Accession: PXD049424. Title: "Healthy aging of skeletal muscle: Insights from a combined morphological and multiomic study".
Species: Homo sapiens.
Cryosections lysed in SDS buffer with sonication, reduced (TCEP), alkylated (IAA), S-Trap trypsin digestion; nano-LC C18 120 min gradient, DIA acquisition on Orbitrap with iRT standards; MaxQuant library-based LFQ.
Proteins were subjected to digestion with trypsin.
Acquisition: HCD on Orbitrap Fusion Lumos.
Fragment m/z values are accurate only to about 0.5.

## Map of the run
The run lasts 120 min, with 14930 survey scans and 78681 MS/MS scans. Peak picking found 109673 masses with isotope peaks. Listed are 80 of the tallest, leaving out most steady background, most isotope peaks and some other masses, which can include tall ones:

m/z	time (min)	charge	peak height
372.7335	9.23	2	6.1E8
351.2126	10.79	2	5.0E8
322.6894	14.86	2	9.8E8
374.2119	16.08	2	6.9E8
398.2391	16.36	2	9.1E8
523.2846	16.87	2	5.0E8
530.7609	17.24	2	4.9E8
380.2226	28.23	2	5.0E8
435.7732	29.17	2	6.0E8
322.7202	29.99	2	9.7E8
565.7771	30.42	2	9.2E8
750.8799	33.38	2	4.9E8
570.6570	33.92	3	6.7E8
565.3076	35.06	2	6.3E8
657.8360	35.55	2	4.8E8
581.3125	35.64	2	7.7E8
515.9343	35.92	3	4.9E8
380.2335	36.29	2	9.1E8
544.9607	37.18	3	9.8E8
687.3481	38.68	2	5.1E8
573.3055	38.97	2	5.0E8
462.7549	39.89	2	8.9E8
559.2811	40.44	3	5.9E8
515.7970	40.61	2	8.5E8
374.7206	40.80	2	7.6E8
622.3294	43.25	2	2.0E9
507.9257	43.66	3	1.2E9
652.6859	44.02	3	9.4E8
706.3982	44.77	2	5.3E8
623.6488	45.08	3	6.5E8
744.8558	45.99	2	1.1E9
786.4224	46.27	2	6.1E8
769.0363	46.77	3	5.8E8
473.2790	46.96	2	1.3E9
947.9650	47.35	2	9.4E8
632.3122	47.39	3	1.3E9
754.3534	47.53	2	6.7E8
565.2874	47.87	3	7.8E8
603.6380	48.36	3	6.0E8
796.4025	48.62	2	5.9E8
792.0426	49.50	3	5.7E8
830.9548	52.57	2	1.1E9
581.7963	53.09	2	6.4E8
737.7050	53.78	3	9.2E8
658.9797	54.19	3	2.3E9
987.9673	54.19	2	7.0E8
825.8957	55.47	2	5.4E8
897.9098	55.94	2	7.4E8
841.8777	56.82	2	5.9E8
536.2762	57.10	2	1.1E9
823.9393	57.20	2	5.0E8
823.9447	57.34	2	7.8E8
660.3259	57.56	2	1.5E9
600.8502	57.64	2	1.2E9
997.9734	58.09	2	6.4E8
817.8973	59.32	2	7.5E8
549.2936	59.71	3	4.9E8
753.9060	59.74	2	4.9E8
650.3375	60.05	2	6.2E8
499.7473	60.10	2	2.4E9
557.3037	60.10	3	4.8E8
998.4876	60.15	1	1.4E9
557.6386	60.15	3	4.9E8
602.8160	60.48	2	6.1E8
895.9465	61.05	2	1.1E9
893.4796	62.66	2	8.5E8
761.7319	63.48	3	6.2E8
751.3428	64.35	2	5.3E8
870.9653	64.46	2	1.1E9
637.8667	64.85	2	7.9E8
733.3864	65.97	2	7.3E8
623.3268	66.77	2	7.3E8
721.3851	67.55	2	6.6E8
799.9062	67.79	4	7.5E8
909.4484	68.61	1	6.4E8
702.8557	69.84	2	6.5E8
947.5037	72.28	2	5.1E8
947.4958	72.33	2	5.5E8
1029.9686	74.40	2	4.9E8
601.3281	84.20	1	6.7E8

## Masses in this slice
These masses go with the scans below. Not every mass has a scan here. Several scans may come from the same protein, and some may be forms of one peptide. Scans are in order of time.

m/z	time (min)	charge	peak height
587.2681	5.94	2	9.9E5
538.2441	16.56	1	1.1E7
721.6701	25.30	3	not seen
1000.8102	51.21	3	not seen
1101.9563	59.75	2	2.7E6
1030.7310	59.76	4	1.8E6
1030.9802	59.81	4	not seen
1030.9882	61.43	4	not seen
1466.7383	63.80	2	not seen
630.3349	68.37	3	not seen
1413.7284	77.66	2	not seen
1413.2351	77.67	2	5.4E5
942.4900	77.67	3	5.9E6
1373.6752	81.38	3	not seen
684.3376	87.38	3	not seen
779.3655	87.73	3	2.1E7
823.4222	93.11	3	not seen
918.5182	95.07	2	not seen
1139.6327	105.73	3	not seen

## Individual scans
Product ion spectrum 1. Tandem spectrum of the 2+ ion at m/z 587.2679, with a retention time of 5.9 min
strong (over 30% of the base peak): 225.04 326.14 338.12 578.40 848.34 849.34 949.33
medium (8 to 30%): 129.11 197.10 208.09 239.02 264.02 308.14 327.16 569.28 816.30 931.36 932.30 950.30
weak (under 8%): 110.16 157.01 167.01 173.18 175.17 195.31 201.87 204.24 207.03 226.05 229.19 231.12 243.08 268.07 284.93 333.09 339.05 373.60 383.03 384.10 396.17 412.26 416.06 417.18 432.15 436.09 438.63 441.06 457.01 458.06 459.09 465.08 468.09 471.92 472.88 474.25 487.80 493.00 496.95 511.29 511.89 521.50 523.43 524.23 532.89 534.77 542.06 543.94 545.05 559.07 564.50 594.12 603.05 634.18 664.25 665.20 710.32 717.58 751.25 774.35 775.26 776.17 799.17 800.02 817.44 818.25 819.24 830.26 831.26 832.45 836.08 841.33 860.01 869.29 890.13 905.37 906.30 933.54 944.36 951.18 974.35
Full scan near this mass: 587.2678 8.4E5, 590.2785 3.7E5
Sequence: SHTPSPNDYR
Confidence: confident, 99%
From: Myozenin-3 (MYOZ3, Q8TDC0)
Ions assigned:
110.16: imm(H)
175.17: y1
197.10: a2
225.04: b2
308.14: b3-H2O
326.14: b3
338.12: y2
436.09: y3-NH3
578.40: precursor-H2O^2
664.25: y5
665.20: y5+i
830.26: y7-H2O
848.34: y7
849.34: y7+i
931.36: y8-H2O
932.30: y8-H2O+i
949.33: y8
950.30: y8+i

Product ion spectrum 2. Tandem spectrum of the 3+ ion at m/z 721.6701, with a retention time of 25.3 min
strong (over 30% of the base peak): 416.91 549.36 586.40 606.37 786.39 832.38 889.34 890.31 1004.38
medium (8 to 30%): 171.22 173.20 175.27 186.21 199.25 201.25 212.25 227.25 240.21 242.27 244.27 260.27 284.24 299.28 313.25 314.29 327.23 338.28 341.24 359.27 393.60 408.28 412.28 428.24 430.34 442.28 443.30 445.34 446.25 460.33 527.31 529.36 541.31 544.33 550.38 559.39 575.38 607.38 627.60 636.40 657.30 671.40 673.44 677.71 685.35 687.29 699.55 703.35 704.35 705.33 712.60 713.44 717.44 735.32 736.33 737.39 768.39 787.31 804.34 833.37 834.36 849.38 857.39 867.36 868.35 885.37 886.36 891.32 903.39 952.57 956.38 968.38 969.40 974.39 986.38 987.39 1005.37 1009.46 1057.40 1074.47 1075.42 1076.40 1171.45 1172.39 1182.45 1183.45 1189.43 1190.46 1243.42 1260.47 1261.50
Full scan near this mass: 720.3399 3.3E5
Sequence: VTGTAESGTVANAN[Deamidated]GPEGPNYR
Confidence: confident, 98%
From: Myozenin-3 (MYOZ3, Q8TDC0)
Ions assigned:
173.20: a2
175.27: y1
201.25: b2
338.28: y2
359.27: b4
416.91: y7^2
430.34: b5
549.36: y4
550.38: y4+i
559.39: b6
586.40: y11-H2O^2
606.37: y5
607.38: y5+i
703.35: b8
735.32: y6
736.33: y6+i
786.39: b9-H2O
787.31: b9-H2O+i
804.34: b9
832.38: y7
833.37: y7+i
867.36: y17^2
889.34: y8
890.31: y8+i
903.39: b10
974.39: b11
1004.38: y9
1005.37: y9+i
1075.42: y10
1076.40: y10+i
1189.43: y11
1190.46: y11+i
1260.47: y12
1261.50: y12+i

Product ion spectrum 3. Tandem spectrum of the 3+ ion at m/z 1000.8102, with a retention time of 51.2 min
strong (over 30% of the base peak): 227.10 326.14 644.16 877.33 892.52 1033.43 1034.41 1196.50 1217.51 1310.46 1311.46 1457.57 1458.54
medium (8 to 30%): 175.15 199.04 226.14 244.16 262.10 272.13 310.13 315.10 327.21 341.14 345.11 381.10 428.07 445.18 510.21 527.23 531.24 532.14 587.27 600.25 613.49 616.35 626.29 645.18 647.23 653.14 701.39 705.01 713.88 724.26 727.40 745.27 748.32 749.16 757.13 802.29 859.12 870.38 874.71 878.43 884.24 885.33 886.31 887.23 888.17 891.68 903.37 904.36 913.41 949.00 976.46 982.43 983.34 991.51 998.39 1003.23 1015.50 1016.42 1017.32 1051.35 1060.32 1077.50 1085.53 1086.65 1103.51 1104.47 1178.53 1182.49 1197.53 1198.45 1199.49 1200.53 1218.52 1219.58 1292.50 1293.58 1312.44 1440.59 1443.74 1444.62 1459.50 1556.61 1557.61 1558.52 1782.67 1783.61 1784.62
Sequence: ATDKDITGTLSNPEVFNYGVETHEAYK at M+1
Confidence: likely, 80%
Runners-up: ATDKDITGTLSNPEVFN[Deamidated]YGVETHEAYK - unlikely, 5%; other - unlikely, 15%
The 1 Da shift has two readings: isotope or deamidation.
From: Ribosyldihydronicotinamide dehydrogenase [quinone] (NQO2, P16083)
Ions assigned (best match):
310.13: y2
381.10: y3
510.21: y4
531.24: b5
626.29: b6-H2O
644.16: b6
645.18: b6+i
647.23: y5
745.27: b7
748.32: y6
802.29: b8
877.33: y7
885.33: b9-H2O
903.37: b9
904.36: b9+i
949.00: y16^2
976.46: y8
1016.42: b10
1033.43: y9
1034.41: y9+i
1085.53: b11-H2O
1086.65: b11-H2O+i
1103.51: b11
1104.47: b11+i
1178.53: y21^2 or y10-H2O
1196.50: y10
1197.53: y10+i
1199.49: b12-H2O
1200.53: b12-NH3
1217.51: b12
1218.52: b12+i
1292.50: y23^2 or y11-H2O
1310.46: y11
1440.59: y12-NH3
1443.74: b14
1444.62: b14+i
1457.57: y12
1458.54: y12+i
1556.61: y13
1557.61: y13+i
1782.67: y15

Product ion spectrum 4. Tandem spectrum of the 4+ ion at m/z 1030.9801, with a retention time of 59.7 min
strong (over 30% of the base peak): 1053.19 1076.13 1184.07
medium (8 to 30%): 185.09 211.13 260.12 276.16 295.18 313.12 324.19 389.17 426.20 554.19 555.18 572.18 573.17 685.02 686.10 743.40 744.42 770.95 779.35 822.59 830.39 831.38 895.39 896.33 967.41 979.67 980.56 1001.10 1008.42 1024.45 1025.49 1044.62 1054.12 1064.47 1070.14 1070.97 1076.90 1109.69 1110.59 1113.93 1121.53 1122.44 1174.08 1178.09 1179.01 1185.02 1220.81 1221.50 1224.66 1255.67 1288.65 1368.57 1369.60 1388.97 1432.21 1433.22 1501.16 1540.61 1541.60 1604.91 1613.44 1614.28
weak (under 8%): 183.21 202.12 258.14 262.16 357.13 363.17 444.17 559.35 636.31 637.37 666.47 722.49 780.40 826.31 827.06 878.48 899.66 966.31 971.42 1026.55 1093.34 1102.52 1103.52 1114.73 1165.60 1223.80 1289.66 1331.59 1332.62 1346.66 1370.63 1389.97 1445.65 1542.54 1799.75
Sequence: SGDPSQPLLPQHSSLETQ[Deamidated]LFC[Carbamidomethyl]EQGDGGTEGHSPSGILEK
Confidence: unlikely, 30%
Runners-up: SGDPSQPLLPQHSSLETQLFC[Carbamidomethyl]EQ[Deamidated]GDGGTEGHSPSGILEK - unlikely, 30%; SGDPSQPLLPQHSSLETQLFC[Carbamidomethyl]EQGDGGTEGHSPSGILEK at M+1 - unlikely, 25%; other - unlikely, 15%
From: Band 3 anion transport protein (SLC4A1, P02730)
Ions assigned (best match):
258.14: y2-H2O
260.12: b3
276.16: y2
357.13: b4
389.17: y3
426.20: b5-H2O
444.17: b5
554.19: b6-H2O
559.35: y5
572.18: b6
573.17: b6+i
685.02: y14^2
743.40: y7
744.42: y7+i
770.95: y16^2
830.39: y8
831.38: y8+i
895.39: b9
967.41: y9
979.67: y19^2
1024.45: y10
1053.19: y20^2
1076.13: y30^3
1102.52: b11-H2O
1103.52: b11-NH3
1109.69: y21^2
1113.93: y31^3
1174.08: y22^2
1184.07: y33^3
1224.66: y23^2
1255.67: y35^3
1368.57: y14
1369.60: y14+i
1388.97: y26^2
1501.16: y28^2
1540.61: y16
1541.60: y16+i

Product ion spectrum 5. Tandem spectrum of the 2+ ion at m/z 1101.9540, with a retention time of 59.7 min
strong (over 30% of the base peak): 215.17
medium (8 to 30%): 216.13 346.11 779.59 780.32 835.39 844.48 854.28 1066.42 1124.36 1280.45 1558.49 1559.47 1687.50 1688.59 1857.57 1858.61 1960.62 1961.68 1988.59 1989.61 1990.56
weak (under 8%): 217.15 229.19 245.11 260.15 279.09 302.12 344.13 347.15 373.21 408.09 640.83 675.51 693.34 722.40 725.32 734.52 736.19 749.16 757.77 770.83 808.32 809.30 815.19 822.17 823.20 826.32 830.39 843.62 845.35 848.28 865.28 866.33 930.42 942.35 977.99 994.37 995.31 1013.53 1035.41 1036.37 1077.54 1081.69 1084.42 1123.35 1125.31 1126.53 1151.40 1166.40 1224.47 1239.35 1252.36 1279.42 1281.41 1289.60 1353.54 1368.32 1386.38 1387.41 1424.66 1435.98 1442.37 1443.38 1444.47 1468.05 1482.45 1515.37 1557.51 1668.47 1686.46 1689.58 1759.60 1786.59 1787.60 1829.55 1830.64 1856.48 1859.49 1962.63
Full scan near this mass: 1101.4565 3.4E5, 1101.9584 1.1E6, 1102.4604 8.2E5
Sequence: not identified

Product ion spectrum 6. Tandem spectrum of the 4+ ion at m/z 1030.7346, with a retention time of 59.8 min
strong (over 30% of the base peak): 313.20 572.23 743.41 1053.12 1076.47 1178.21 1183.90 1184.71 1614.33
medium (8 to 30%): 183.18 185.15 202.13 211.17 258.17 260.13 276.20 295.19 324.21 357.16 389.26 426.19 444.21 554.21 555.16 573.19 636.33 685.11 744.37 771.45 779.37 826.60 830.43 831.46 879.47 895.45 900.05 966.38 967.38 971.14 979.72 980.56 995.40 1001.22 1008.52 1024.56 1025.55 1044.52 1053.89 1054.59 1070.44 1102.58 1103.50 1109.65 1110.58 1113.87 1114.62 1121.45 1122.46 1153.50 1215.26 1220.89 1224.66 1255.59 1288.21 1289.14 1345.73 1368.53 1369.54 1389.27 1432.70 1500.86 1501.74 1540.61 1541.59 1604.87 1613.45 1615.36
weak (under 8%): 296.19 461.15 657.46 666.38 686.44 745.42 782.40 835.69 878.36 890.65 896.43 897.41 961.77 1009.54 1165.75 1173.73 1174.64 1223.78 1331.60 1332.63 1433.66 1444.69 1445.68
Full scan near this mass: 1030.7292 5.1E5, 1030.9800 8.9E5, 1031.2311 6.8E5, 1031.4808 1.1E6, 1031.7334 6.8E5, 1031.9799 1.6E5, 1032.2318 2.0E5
Sequence: SGDPSQPLLPQHSSLETQLFC[Carbamidomethyl]EQGDGGTEGHSPSGILEK
Confidence: confident, 99%
From: Band 3 anion transport protein (SLC4A1, P02730)
Ions assigned:
258.17: y2-H2O
260.13: b3
276.20: y2
357.16: b4
389.26: y3
426.19: b5-H2O
444.21: b5
554.21: b6-H2O
572.23: b6
573.19: b6+i
743.41: y7
744.37: y7+i
782.40: b8
830.43: y8
831.46: y8+i
878.36: b9-NH3
895.45: b9
896.43: b9+i
979.72: y19^2
1008.52: b19^2
1024.56: y10
1025.55: y10+i
1053.12: y20^2
1102.58: b11-H2O
1109.65: y21^2
1173.73: y22^2
1183.90: y33^3
1255.59: y35^3
1368.53: y14
1369.54: y14+i
1500.86: y28^2
1540.61: y16
1541.59: y16+i
1613.45: y30^2

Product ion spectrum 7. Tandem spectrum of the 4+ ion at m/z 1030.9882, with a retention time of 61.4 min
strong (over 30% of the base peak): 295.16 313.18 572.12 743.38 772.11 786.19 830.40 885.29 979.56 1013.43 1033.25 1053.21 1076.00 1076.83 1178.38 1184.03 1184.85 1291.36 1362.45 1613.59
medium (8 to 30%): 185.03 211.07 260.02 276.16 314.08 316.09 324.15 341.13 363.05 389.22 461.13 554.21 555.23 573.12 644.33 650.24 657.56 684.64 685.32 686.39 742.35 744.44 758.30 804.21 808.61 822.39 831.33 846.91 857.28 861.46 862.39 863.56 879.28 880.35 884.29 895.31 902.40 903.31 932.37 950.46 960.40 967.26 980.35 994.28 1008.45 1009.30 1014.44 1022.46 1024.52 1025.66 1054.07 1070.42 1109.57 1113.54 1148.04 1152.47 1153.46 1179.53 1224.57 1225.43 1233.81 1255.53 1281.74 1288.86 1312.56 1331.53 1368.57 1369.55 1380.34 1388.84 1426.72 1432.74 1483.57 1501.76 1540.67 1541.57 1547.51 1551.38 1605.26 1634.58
Sequence: SGDPSQPLLPQHSSLETQLFC[Carbamidomethyl]EQGDGGTEGHSPSGILEK at M+1
Confidence: probable, 85%
Runners-up: other - unlikely, 15%
From: Band 3 anion transport protein (SLC4A1, P02730)
Ions assigned:
260.02: b3
276.16: y2
389.22: y3
554.21: b6-H2O
572.12: b6
573.12: b6+i
742.35: y15^2
743.38: y7
744.44: y7+i
830.40: y8
895.31: b9
950.46: y9-NH3
979.56: y19^2
1008.45: b19^2
1024.52: y10
1053.21: y20^2
1076.00: y30^3
1109.57: y21^2
1153.46: y11
1255.53: y35^3
1281.74: b23-H2O^2 or y36-H2O^3
1288.86: y24^2
1368.57: y14
1369.55: y14+i
1388.84: y26^2
1483.57: y15
1540.67: y16
1541.57: y16+i
1613.59: y30^2

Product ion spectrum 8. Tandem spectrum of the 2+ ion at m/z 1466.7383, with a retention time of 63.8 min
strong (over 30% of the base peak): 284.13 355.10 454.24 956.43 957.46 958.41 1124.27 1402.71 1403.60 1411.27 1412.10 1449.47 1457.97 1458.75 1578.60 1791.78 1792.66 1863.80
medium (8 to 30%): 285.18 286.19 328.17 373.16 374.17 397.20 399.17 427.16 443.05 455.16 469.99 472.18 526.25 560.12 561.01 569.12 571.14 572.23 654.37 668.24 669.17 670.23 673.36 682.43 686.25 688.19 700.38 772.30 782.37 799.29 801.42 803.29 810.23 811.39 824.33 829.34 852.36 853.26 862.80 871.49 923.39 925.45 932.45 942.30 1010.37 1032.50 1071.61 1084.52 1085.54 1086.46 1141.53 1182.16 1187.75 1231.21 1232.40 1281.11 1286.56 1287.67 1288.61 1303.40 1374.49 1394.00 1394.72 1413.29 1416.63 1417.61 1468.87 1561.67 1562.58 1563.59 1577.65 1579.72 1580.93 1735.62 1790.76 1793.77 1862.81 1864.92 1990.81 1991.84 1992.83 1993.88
Sequence: EGSVVVDLAAEAGGN[Deamidated]FETTKPGELYIHK
Confidence: unlikely, 35%
Runners-up: other - likely, 65%
From: NAD(P) transhydrogenase, mitochondrial (NNT, Q13423), if the peptide is right
Ions assigned:
284.13: y2
355.10: b4-H2O
373.16: b4
397.20: y3
454.24: b5-H2O
472.18: b5
560.12: y4
571.14: b6
668.24: b7-H2O
673.36: y5
686.25: b7
799.29: b8
852.36: b9-H2O
923.39: b10-H2O
956.43: y8
1084.52: y9
1124.27: y21^2
1141.53: b12
1231.21: y23^2
1286.56: y11
1457.97: precursor-H2O^2
1791.78: y16
1792.66: y16+i
1862.81: y17
1991.84: y18

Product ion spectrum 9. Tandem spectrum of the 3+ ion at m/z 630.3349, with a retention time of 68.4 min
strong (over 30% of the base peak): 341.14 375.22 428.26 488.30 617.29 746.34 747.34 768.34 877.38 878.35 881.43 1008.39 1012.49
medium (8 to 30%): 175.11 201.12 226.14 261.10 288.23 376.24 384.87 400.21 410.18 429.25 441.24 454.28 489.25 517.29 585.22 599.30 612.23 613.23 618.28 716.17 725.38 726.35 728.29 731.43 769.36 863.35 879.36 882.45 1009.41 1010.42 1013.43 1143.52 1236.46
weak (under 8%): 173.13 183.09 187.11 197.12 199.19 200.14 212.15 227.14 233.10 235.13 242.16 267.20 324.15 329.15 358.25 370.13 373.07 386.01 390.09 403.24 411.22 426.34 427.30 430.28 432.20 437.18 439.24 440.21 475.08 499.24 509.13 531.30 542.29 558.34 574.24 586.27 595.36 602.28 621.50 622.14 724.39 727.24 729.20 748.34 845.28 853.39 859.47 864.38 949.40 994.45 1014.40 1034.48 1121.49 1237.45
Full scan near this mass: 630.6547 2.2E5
Sequence: KLSVPQDLMMEELSLR
Confidence: confident, 99%
From: Myozenin-3 (MYOZ3, Q8TDC0)
Ions assigned:
175.11: y1
242.16: b2
288.23: y2
329.15: b3
375.22: y3
376.24: y3+i
384.87: b7^2
400.21: a4
410.18: b4-H2O
428.26: b4
429.25: b4+i
441.24: b8^2
488.30: y4
489.25: y4+i
599.30: y5-H2O
617.29: y5
618.28: y5+i
728.29: y6-H2O
729.20: y6-H2O+i
731.43: y12^2
746.34: y6
747.34: y6+i
768.34: b7
769.36: b7+i
859.47: y7-H2O
877.38: y7
878.35: y7+i
881.43: b8 or y15^2
994.45: b9-H2O
1008.39: y8
1009.41: y8+i
1012.49: b9
1013.43: b9+i
1121.49: y9
1143.52: b10
1236.46: y10
1237.45: y10+i

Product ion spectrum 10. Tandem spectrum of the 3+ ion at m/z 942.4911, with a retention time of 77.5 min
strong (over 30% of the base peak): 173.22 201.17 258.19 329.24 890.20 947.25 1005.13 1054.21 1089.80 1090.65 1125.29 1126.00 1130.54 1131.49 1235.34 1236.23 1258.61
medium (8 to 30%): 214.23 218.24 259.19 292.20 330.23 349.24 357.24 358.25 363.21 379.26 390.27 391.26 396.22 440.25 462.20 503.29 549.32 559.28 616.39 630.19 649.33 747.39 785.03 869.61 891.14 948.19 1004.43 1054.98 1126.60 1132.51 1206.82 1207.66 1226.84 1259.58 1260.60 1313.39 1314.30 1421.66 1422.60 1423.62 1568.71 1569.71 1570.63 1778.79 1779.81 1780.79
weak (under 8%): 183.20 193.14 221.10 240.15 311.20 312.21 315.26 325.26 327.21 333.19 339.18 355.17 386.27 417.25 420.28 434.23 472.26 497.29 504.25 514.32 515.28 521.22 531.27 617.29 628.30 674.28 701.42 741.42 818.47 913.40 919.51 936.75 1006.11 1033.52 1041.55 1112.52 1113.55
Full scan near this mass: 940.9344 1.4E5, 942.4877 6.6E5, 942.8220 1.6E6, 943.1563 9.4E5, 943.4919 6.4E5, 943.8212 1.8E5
Sequence: SLGVGYAAVDNPIFYKPNTAMLLGDAK
Confidence: confident, 99%
From: NAD(P) transhydrogenase, mitochondrial (NNT, Q13423)
Ions assigned:
173.22: a2
183.20: b2-H2O
201.17: b2
218.24: y2
240.15: b3-H2O
258.19: b3
315.26: y3-H2O
329.24: a4
333.19: y3
339.18: b4-H2O
357.24: b4
386.27: a5
390.27: y4
391.26: y4+i
396.22: b5-H2O
503.29: y5
504.25: y5+i
549.32: a6
559.28: b6-H2O
616.39: y6
617.29: y6+i
630.19: y12^2 or b7-H2O
701.42: b8-H2O
747.39: y7
785.03: y14^2
890.20: y16^2
919.51: y9
936.75: precursor-H2O^3
947.25: y17^2
1004.43: y18^2 or b19^2
1033.52: y10
1054.21: y19^2
1089.80: y20^2
1112.52: y11-H2O
1113.55: y11-NH3
1125.29: y21^2
1126.60: b12-H2O
1130.54: y11
1131.49: y11+i
1206.82: y22^2
1235.34: y23^2
1258.61: y12
1259.58: y12+i
1313.39: y25^2
1421.66: y13
1422.60: y13+i
1568.71: y14
1569.71: y14+i
1778.79: y16
1779.81: y16+i

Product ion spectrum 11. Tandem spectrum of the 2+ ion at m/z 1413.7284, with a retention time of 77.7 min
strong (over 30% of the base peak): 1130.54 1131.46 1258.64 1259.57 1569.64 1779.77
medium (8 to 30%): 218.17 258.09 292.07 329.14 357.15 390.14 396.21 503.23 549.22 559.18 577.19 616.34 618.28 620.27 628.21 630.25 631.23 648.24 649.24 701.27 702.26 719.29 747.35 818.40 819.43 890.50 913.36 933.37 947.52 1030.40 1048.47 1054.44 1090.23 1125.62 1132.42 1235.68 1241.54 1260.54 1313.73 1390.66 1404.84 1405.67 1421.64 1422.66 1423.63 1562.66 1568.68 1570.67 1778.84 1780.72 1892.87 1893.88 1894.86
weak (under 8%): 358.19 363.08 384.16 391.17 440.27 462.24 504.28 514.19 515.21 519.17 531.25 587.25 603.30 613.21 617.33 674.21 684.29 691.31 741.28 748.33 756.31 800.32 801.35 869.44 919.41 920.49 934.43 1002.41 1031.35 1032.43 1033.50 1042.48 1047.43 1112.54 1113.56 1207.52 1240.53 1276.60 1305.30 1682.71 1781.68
Compared with scan 10, this peptide measures about 0.99 Da heavier. Recurring here: that scan's y13, y16, y17^2, y19^2, y20^2, y21^2, y23^2 and y25^2.
Sequence: SLGVGYAAVDN[Deamidated]PIFYKPNTAMLLGDAK
Confidence: likely, 65%
Runners-up: other - unlikely, 35%
From: NAD(P) transhydrogenase, mitochondrial (NNT, Q13423), if the peptide is right
Ions assigned:
218.17: y2
258.09: b3
329.14: a4
357.15: b4
390.14: y4
391.17: y4+i
396.21: b5-H2O
503.23: y5
504.28: y5+i
549.22: a6
559.18: b6-H2O
577.19: b6
616.34: y6
617.33: y6+i
620.27: a7
630.25: b7-H2O
631.23: b7-H2O+i
648.24: b7
691.31: a8
701.27: b8-H2O
702.26: b8-H2O+i
719.29: b8
747.35: y7
748.33: y7+i
818.40: y8 or b9
919.41: y9
933.37: b10
934.43: b10+i
947.52: y17^2
1030.40: b11-H2O
1033.50: y10
1048.47: b11
1054.44: y19^2
1090.23: y20^2
1112.54: y11-H2O
1113.56: y11-NH3
1125.62: y21^2
1130.54: y11
1131.46: y11+i
1235.68: y23^2
1241.54: b13-NH3
1258.64: y12
1259.57: y12+i
1313.73: y25^2
1404.84: precursor-H2O^2
1421.64: y13
1568.68: b15 or y14
1778.84: y16
1893.88: y17
1894.86: y17+i

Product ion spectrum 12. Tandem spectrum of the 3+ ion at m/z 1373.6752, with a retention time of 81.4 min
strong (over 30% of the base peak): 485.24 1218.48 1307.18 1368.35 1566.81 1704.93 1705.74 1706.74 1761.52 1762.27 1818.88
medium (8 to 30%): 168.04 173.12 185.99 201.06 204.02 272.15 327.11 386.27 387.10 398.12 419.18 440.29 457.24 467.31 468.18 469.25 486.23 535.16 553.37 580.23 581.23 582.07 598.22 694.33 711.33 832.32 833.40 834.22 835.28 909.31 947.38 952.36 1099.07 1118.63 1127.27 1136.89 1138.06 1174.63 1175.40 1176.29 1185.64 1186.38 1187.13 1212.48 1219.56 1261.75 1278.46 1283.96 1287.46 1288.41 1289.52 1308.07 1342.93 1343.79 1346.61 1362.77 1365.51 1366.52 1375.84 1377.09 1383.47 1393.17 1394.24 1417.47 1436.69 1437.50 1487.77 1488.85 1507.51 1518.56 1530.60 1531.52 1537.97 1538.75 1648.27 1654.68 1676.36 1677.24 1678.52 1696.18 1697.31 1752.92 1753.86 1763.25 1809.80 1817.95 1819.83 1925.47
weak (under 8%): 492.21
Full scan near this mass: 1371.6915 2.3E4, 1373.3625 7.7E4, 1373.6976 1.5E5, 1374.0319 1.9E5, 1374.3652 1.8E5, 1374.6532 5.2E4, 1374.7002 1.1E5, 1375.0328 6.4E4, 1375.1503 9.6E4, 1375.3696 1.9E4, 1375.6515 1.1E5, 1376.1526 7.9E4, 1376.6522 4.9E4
Sequence: SLANVILGGYGTTSTAGGKPMEISGTHTEIN[Deamidated]LDNAIDMIR
Confidence: possible, 60%
Runners-up: SLANVILGGYGTTSTAGGKPMEISGTHTEINLDN[Deamidated]AIDMIR - unlikely, 5%; other - unlikely, 35%
Same sequence; the site is what is uncertain.
From: NAD(P) transhydrogenase, mitochondrial (NNT, Q13423), if the peptide is right
Ions assigned (best match):
173.12: a2
201.06: b2
272.15: b3
386.27: b4
419.18: y3
467.31: b5-H2O
468.18: b5-NH3
469.25: b5-NH3+i
485.24: b5
486.23: b5+i
580.23: b6-H2O
581.23: b6-NH3
582.07: b6-NH3+i
598.22: b6
694.33: b7-NH3
711.33: b7
832.32: y7
947.38: y8
1099.07: y31^3
1186.38: y21^2
1212.48: y35^3
1307.18: y24^2 or y38^3
1342.93: y25^2 or b28-H2O^2
1393.17: y26^2
1417.47: y12
1436.69: y27^2
1518.56: y13
1530.60: b31^2
1537.97: y29^2
1648.27: y31^2
1676.36: y32^2
1704.93: y33^2
1761.52: y34^2
1817.95: y35^2

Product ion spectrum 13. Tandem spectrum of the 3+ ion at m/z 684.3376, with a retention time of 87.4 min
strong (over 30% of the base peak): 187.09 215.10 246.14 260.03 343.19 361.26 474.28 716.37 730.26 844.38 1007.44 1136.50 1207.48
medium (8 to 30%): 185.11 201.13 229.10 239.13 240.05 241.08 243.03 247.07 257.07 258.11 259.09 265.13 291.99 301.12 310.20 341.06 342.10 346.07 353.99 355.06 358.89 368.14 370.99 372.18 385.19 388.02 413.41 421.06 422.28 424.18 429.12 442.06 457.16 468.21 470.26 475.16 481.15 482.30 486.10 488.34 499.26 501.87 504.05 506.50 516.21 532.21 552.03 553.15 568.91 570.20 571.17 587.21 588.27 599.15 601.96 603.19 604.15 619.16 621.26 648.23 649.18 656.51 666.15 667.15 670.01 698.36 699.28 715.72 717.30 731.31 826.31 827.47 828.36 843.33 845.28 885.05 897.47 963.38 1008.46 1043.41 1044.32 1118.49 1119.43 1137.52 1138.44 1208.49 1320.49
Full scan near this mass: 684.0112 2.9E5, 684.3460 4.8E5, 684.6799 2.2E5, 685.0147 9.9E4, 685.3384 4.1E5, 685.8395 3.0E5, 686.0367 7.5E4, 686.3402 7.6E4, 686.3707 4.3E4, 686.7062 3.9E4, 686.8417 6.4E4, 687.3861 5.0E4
Sequence: DVMQ[Deamidated]QQLAEYQELLDVK
Confidence: probable, 85%
Runners-up: DVMQQ[Deamidated]QLAEYQELLDVK - unlikely, 10%
Same sequence; the site is what is uncertain.
From: Lamin-B2 (LMNB2, Q03252)
Ions assigned (best match):
187.09: a2
215.10: b2
246.14: y2
343.19: y3-H2O
346.07: b3
361.26: y3
474.28: y4
568.91: y9^2
587.21: y5
588.27: y5+i
698.36: y6-H2O
716.37: y6
717.30: y6+i
826.31: b7-H2O
844.38: b7 or y7
1007.44: y8
1008.46: y8+i
1136.50: y9
1137.52: y9+i
1207.48: b10 or y10

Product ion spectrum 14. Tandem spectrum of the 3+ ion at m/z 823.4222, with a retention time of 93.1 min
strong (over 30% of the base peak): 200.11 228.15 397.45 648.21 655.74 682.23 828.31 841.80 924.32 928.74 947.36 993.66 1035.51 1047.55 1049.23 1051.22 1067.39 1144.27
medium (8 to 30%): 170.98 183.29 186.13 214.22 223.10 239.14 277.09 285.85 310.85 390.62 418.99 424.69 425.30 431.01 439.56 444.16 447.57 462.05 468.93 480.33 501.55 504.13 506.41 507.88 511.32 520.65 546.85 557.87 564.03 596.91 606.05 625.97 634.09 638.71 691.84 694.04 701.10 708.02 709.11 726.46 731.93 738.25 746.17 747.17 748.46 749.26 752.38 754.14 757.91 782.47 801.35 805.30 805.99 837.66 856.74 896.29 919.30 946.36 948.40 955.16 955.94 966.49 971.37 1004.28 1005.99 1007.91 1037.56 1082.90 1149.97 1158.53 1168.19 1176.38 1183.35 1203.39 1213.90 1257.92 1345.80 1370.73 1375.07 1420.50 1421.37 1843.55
Sequence: GLDLN[Deamidated]GGPDDPLQQTGQLFGGLVR
Confidence: unlikely, 35%
Runners-up: GLDLNGGPDDPLQQ[Deamidated]TGQLFGGLVR - unlikely, 10%; GLDLNGGPDDPLQ[Deamidated]QTGQLFGGLVR - unlikely, 5%; other - possible, 50%
Same sequence; the site is what is uncertain.
From: Band 3 anion transport protein (SLC4A1, P02730), if the peptide is right
Ions assigned (best match):
170.98: b2
200.11: b4^2
444.16: y4
501.55: y5
648.21: y6
757.91: y14^2
946.36: y9
1035.51: y20^2
1047.55: y10
1149.97: y22^2

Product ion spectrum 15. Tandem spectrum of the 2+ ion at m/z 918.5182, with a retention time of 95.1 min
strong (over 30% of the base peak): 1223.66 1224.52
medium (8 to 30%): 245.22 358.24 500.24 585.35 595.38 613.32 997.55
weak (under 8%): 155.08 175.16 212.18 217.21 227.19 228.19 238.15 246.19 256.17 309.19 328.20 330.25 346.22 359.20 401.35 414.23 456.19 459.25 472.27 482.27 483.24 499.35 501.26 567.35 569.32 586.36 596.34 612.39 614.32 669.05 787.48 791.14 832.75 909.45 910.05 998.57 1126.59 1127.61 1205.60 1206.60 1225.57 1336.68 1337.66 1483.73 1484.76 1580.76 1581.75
Sequence: PGTPFIPEPLSGLELLR
Confidence: confident, 99%
From: Myozenin-3 (MYOZ3, Q8TDC0)
Ions assigned:
155.08: b2
175.16: y1
238.15: b3-H2O
256.17: b3
401.35: y3
472.27: a5
482.27: b5-H2O
483.24: b5-H2O+i
499.35: y9^2
500.24: b5
501.26: b5+i
585.35: a6
595.38: b6-H2O
596.34: b6-H2O+i
613.32: b6
614.32: b6+i
787.48: y7
791.14: y14^2
997.55: y9
998.57: y9+i
1126.59: y10
1127.61: y10+i
1206.60: y11-NH3
1223.66: y11
1224.52: y11+i
1336.68: y12
1337.66: y12+i
1483.73: y13
1484.76: y13+i
1580.76: y14
1581.75: y14+i

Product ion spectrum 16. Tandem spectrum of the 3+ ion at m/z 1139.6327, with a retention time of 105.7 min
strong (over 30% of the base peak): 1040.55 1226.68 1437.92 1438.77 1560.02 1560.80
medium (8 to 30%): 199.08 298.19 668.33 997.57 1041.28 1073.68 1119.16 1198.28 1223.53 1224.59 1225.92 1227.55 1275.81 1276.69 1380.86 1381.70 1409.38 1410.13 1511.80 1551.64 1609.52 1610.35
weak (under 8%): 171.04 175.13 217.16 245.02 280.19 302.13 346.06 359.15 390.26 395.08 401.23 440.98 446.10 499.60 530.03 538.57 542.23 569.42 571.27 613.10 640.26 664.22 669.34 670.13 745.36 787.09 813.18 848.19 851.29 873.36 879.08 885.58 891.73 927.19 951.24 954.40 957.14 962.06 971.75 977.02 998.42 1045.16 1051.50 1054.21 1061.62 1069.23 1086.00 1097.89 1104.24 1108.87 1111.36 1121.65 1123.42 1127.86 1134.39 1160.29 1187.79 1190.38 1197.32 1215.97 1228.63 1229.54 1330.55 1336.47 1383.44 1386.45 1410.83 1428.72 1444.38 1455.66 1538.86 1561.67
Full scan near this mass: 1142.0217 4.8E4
Sequence: TPVPFGGPLVGGTFPRPGTPFIPEPLSGLELLR at M+1
Confidence: probable, 90%
From: Myozenin-3 (MYOZ3, Q8TDC0)
Ions assigned:
171.04: a2
175.13: y1
199.08: b2
280.19: b3-H2O
298.19: b3
395.08: b4
401.23: y3
542.23: b5
997.57: y9
998.42: y9+i
1040.55: b21^2 or y30^3
1045.16: y19^2
1061.62: b12-H2O
1073.68: y31^3
1223.53: y11
1224.59: y11+i
1225.92: y23^2
1275.81: y24^2
1380.86: y26^2
1409.38: y27^2
1437.92: y28^2
1511.80: y29^2
1560.02: y30^2
1609.52: y31^2

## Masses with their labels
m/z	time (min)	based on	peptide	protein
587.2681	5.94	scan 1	SHTPSPNDYR	MYOZ3
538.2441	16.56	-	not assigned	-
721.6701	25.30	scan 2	VTGTAESGTVANAN[Deamidated]GPEGPNYR	MYOZ3
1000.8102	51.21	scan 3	ATDKDITGTLSNPEVFNYGVETHEAYK at M+1 (uncertain)	NQO2
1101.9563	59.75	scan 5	not assigned	-
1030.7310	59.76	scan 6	SGDPSQPLLPQHSSLETQLFC[Carbamidomethyl]EQGDGGTEGHSPSGILEK	SLC4A1
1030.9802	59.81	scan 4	SGDPSQPLLPQHSSLETQ[Deamidated]LFC[Carbamidomethyl]EQGDGGTEGHSPSGILEK (modification uncertain)	SLC4A1
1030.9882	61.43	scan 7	SGDPSQPLLPQHSSLETQLFC[Carbamidomethyl]EQGDGGTEGHSPSGILEK at M+1	SLC4A1
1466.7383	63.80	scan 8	EGSVVVDLAAEAGGN[Deamidated]FETTKPGELYIHK (only a guess)	NNT, if the peptide is right
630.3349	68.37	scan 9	KLSVPQDLMMEELSLR	MYOZ3
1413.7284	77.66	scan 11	SLGVGYAAVDN[Deamidated]PIFYKPNTAMLLGDAK (uncertain)	NNT, if the peptide is right
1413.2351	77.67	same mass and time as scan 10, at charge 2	SLGVGYAAVDNPIFYKPNTAMLLGDAK	NNT
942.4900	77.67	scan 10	SLGVGYAAVDNPIFYKPNTAMLLGDAK	NNT
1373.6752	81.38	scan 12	SLANVILGGYGTTSTAGGKPMEISGTHTEIN[Deamidated]LDNAIDMIR (uncertain)	NNT, if the peptide is right
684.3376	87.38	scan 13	DVMQ[Deamidated]QQLAEYQELLDVK (site uncertain)	LMNB2
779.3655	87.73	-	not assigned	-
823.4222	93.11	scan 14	GLDLN[Deamidated]GGPDDPLQQTGQLFGGLVR (only a guess)	SLC4A1, if the peptide is right
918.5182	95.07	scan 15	PGTPFIPEPLSGLELLR	MYOZ3
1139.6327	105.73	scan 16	TPVPFGGPLVGGTFPRPGTPFIPEPLSGLELLR at M+1	MYOZ3

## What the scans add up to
- Scans 1, 2, 9, 15 and 16: 5 peptides of Myozenin-3 (MYOZ3, Q8TDC0). These scans cover residues 29-44, 82-103, 183-192 and 197-229 of its 251 residues.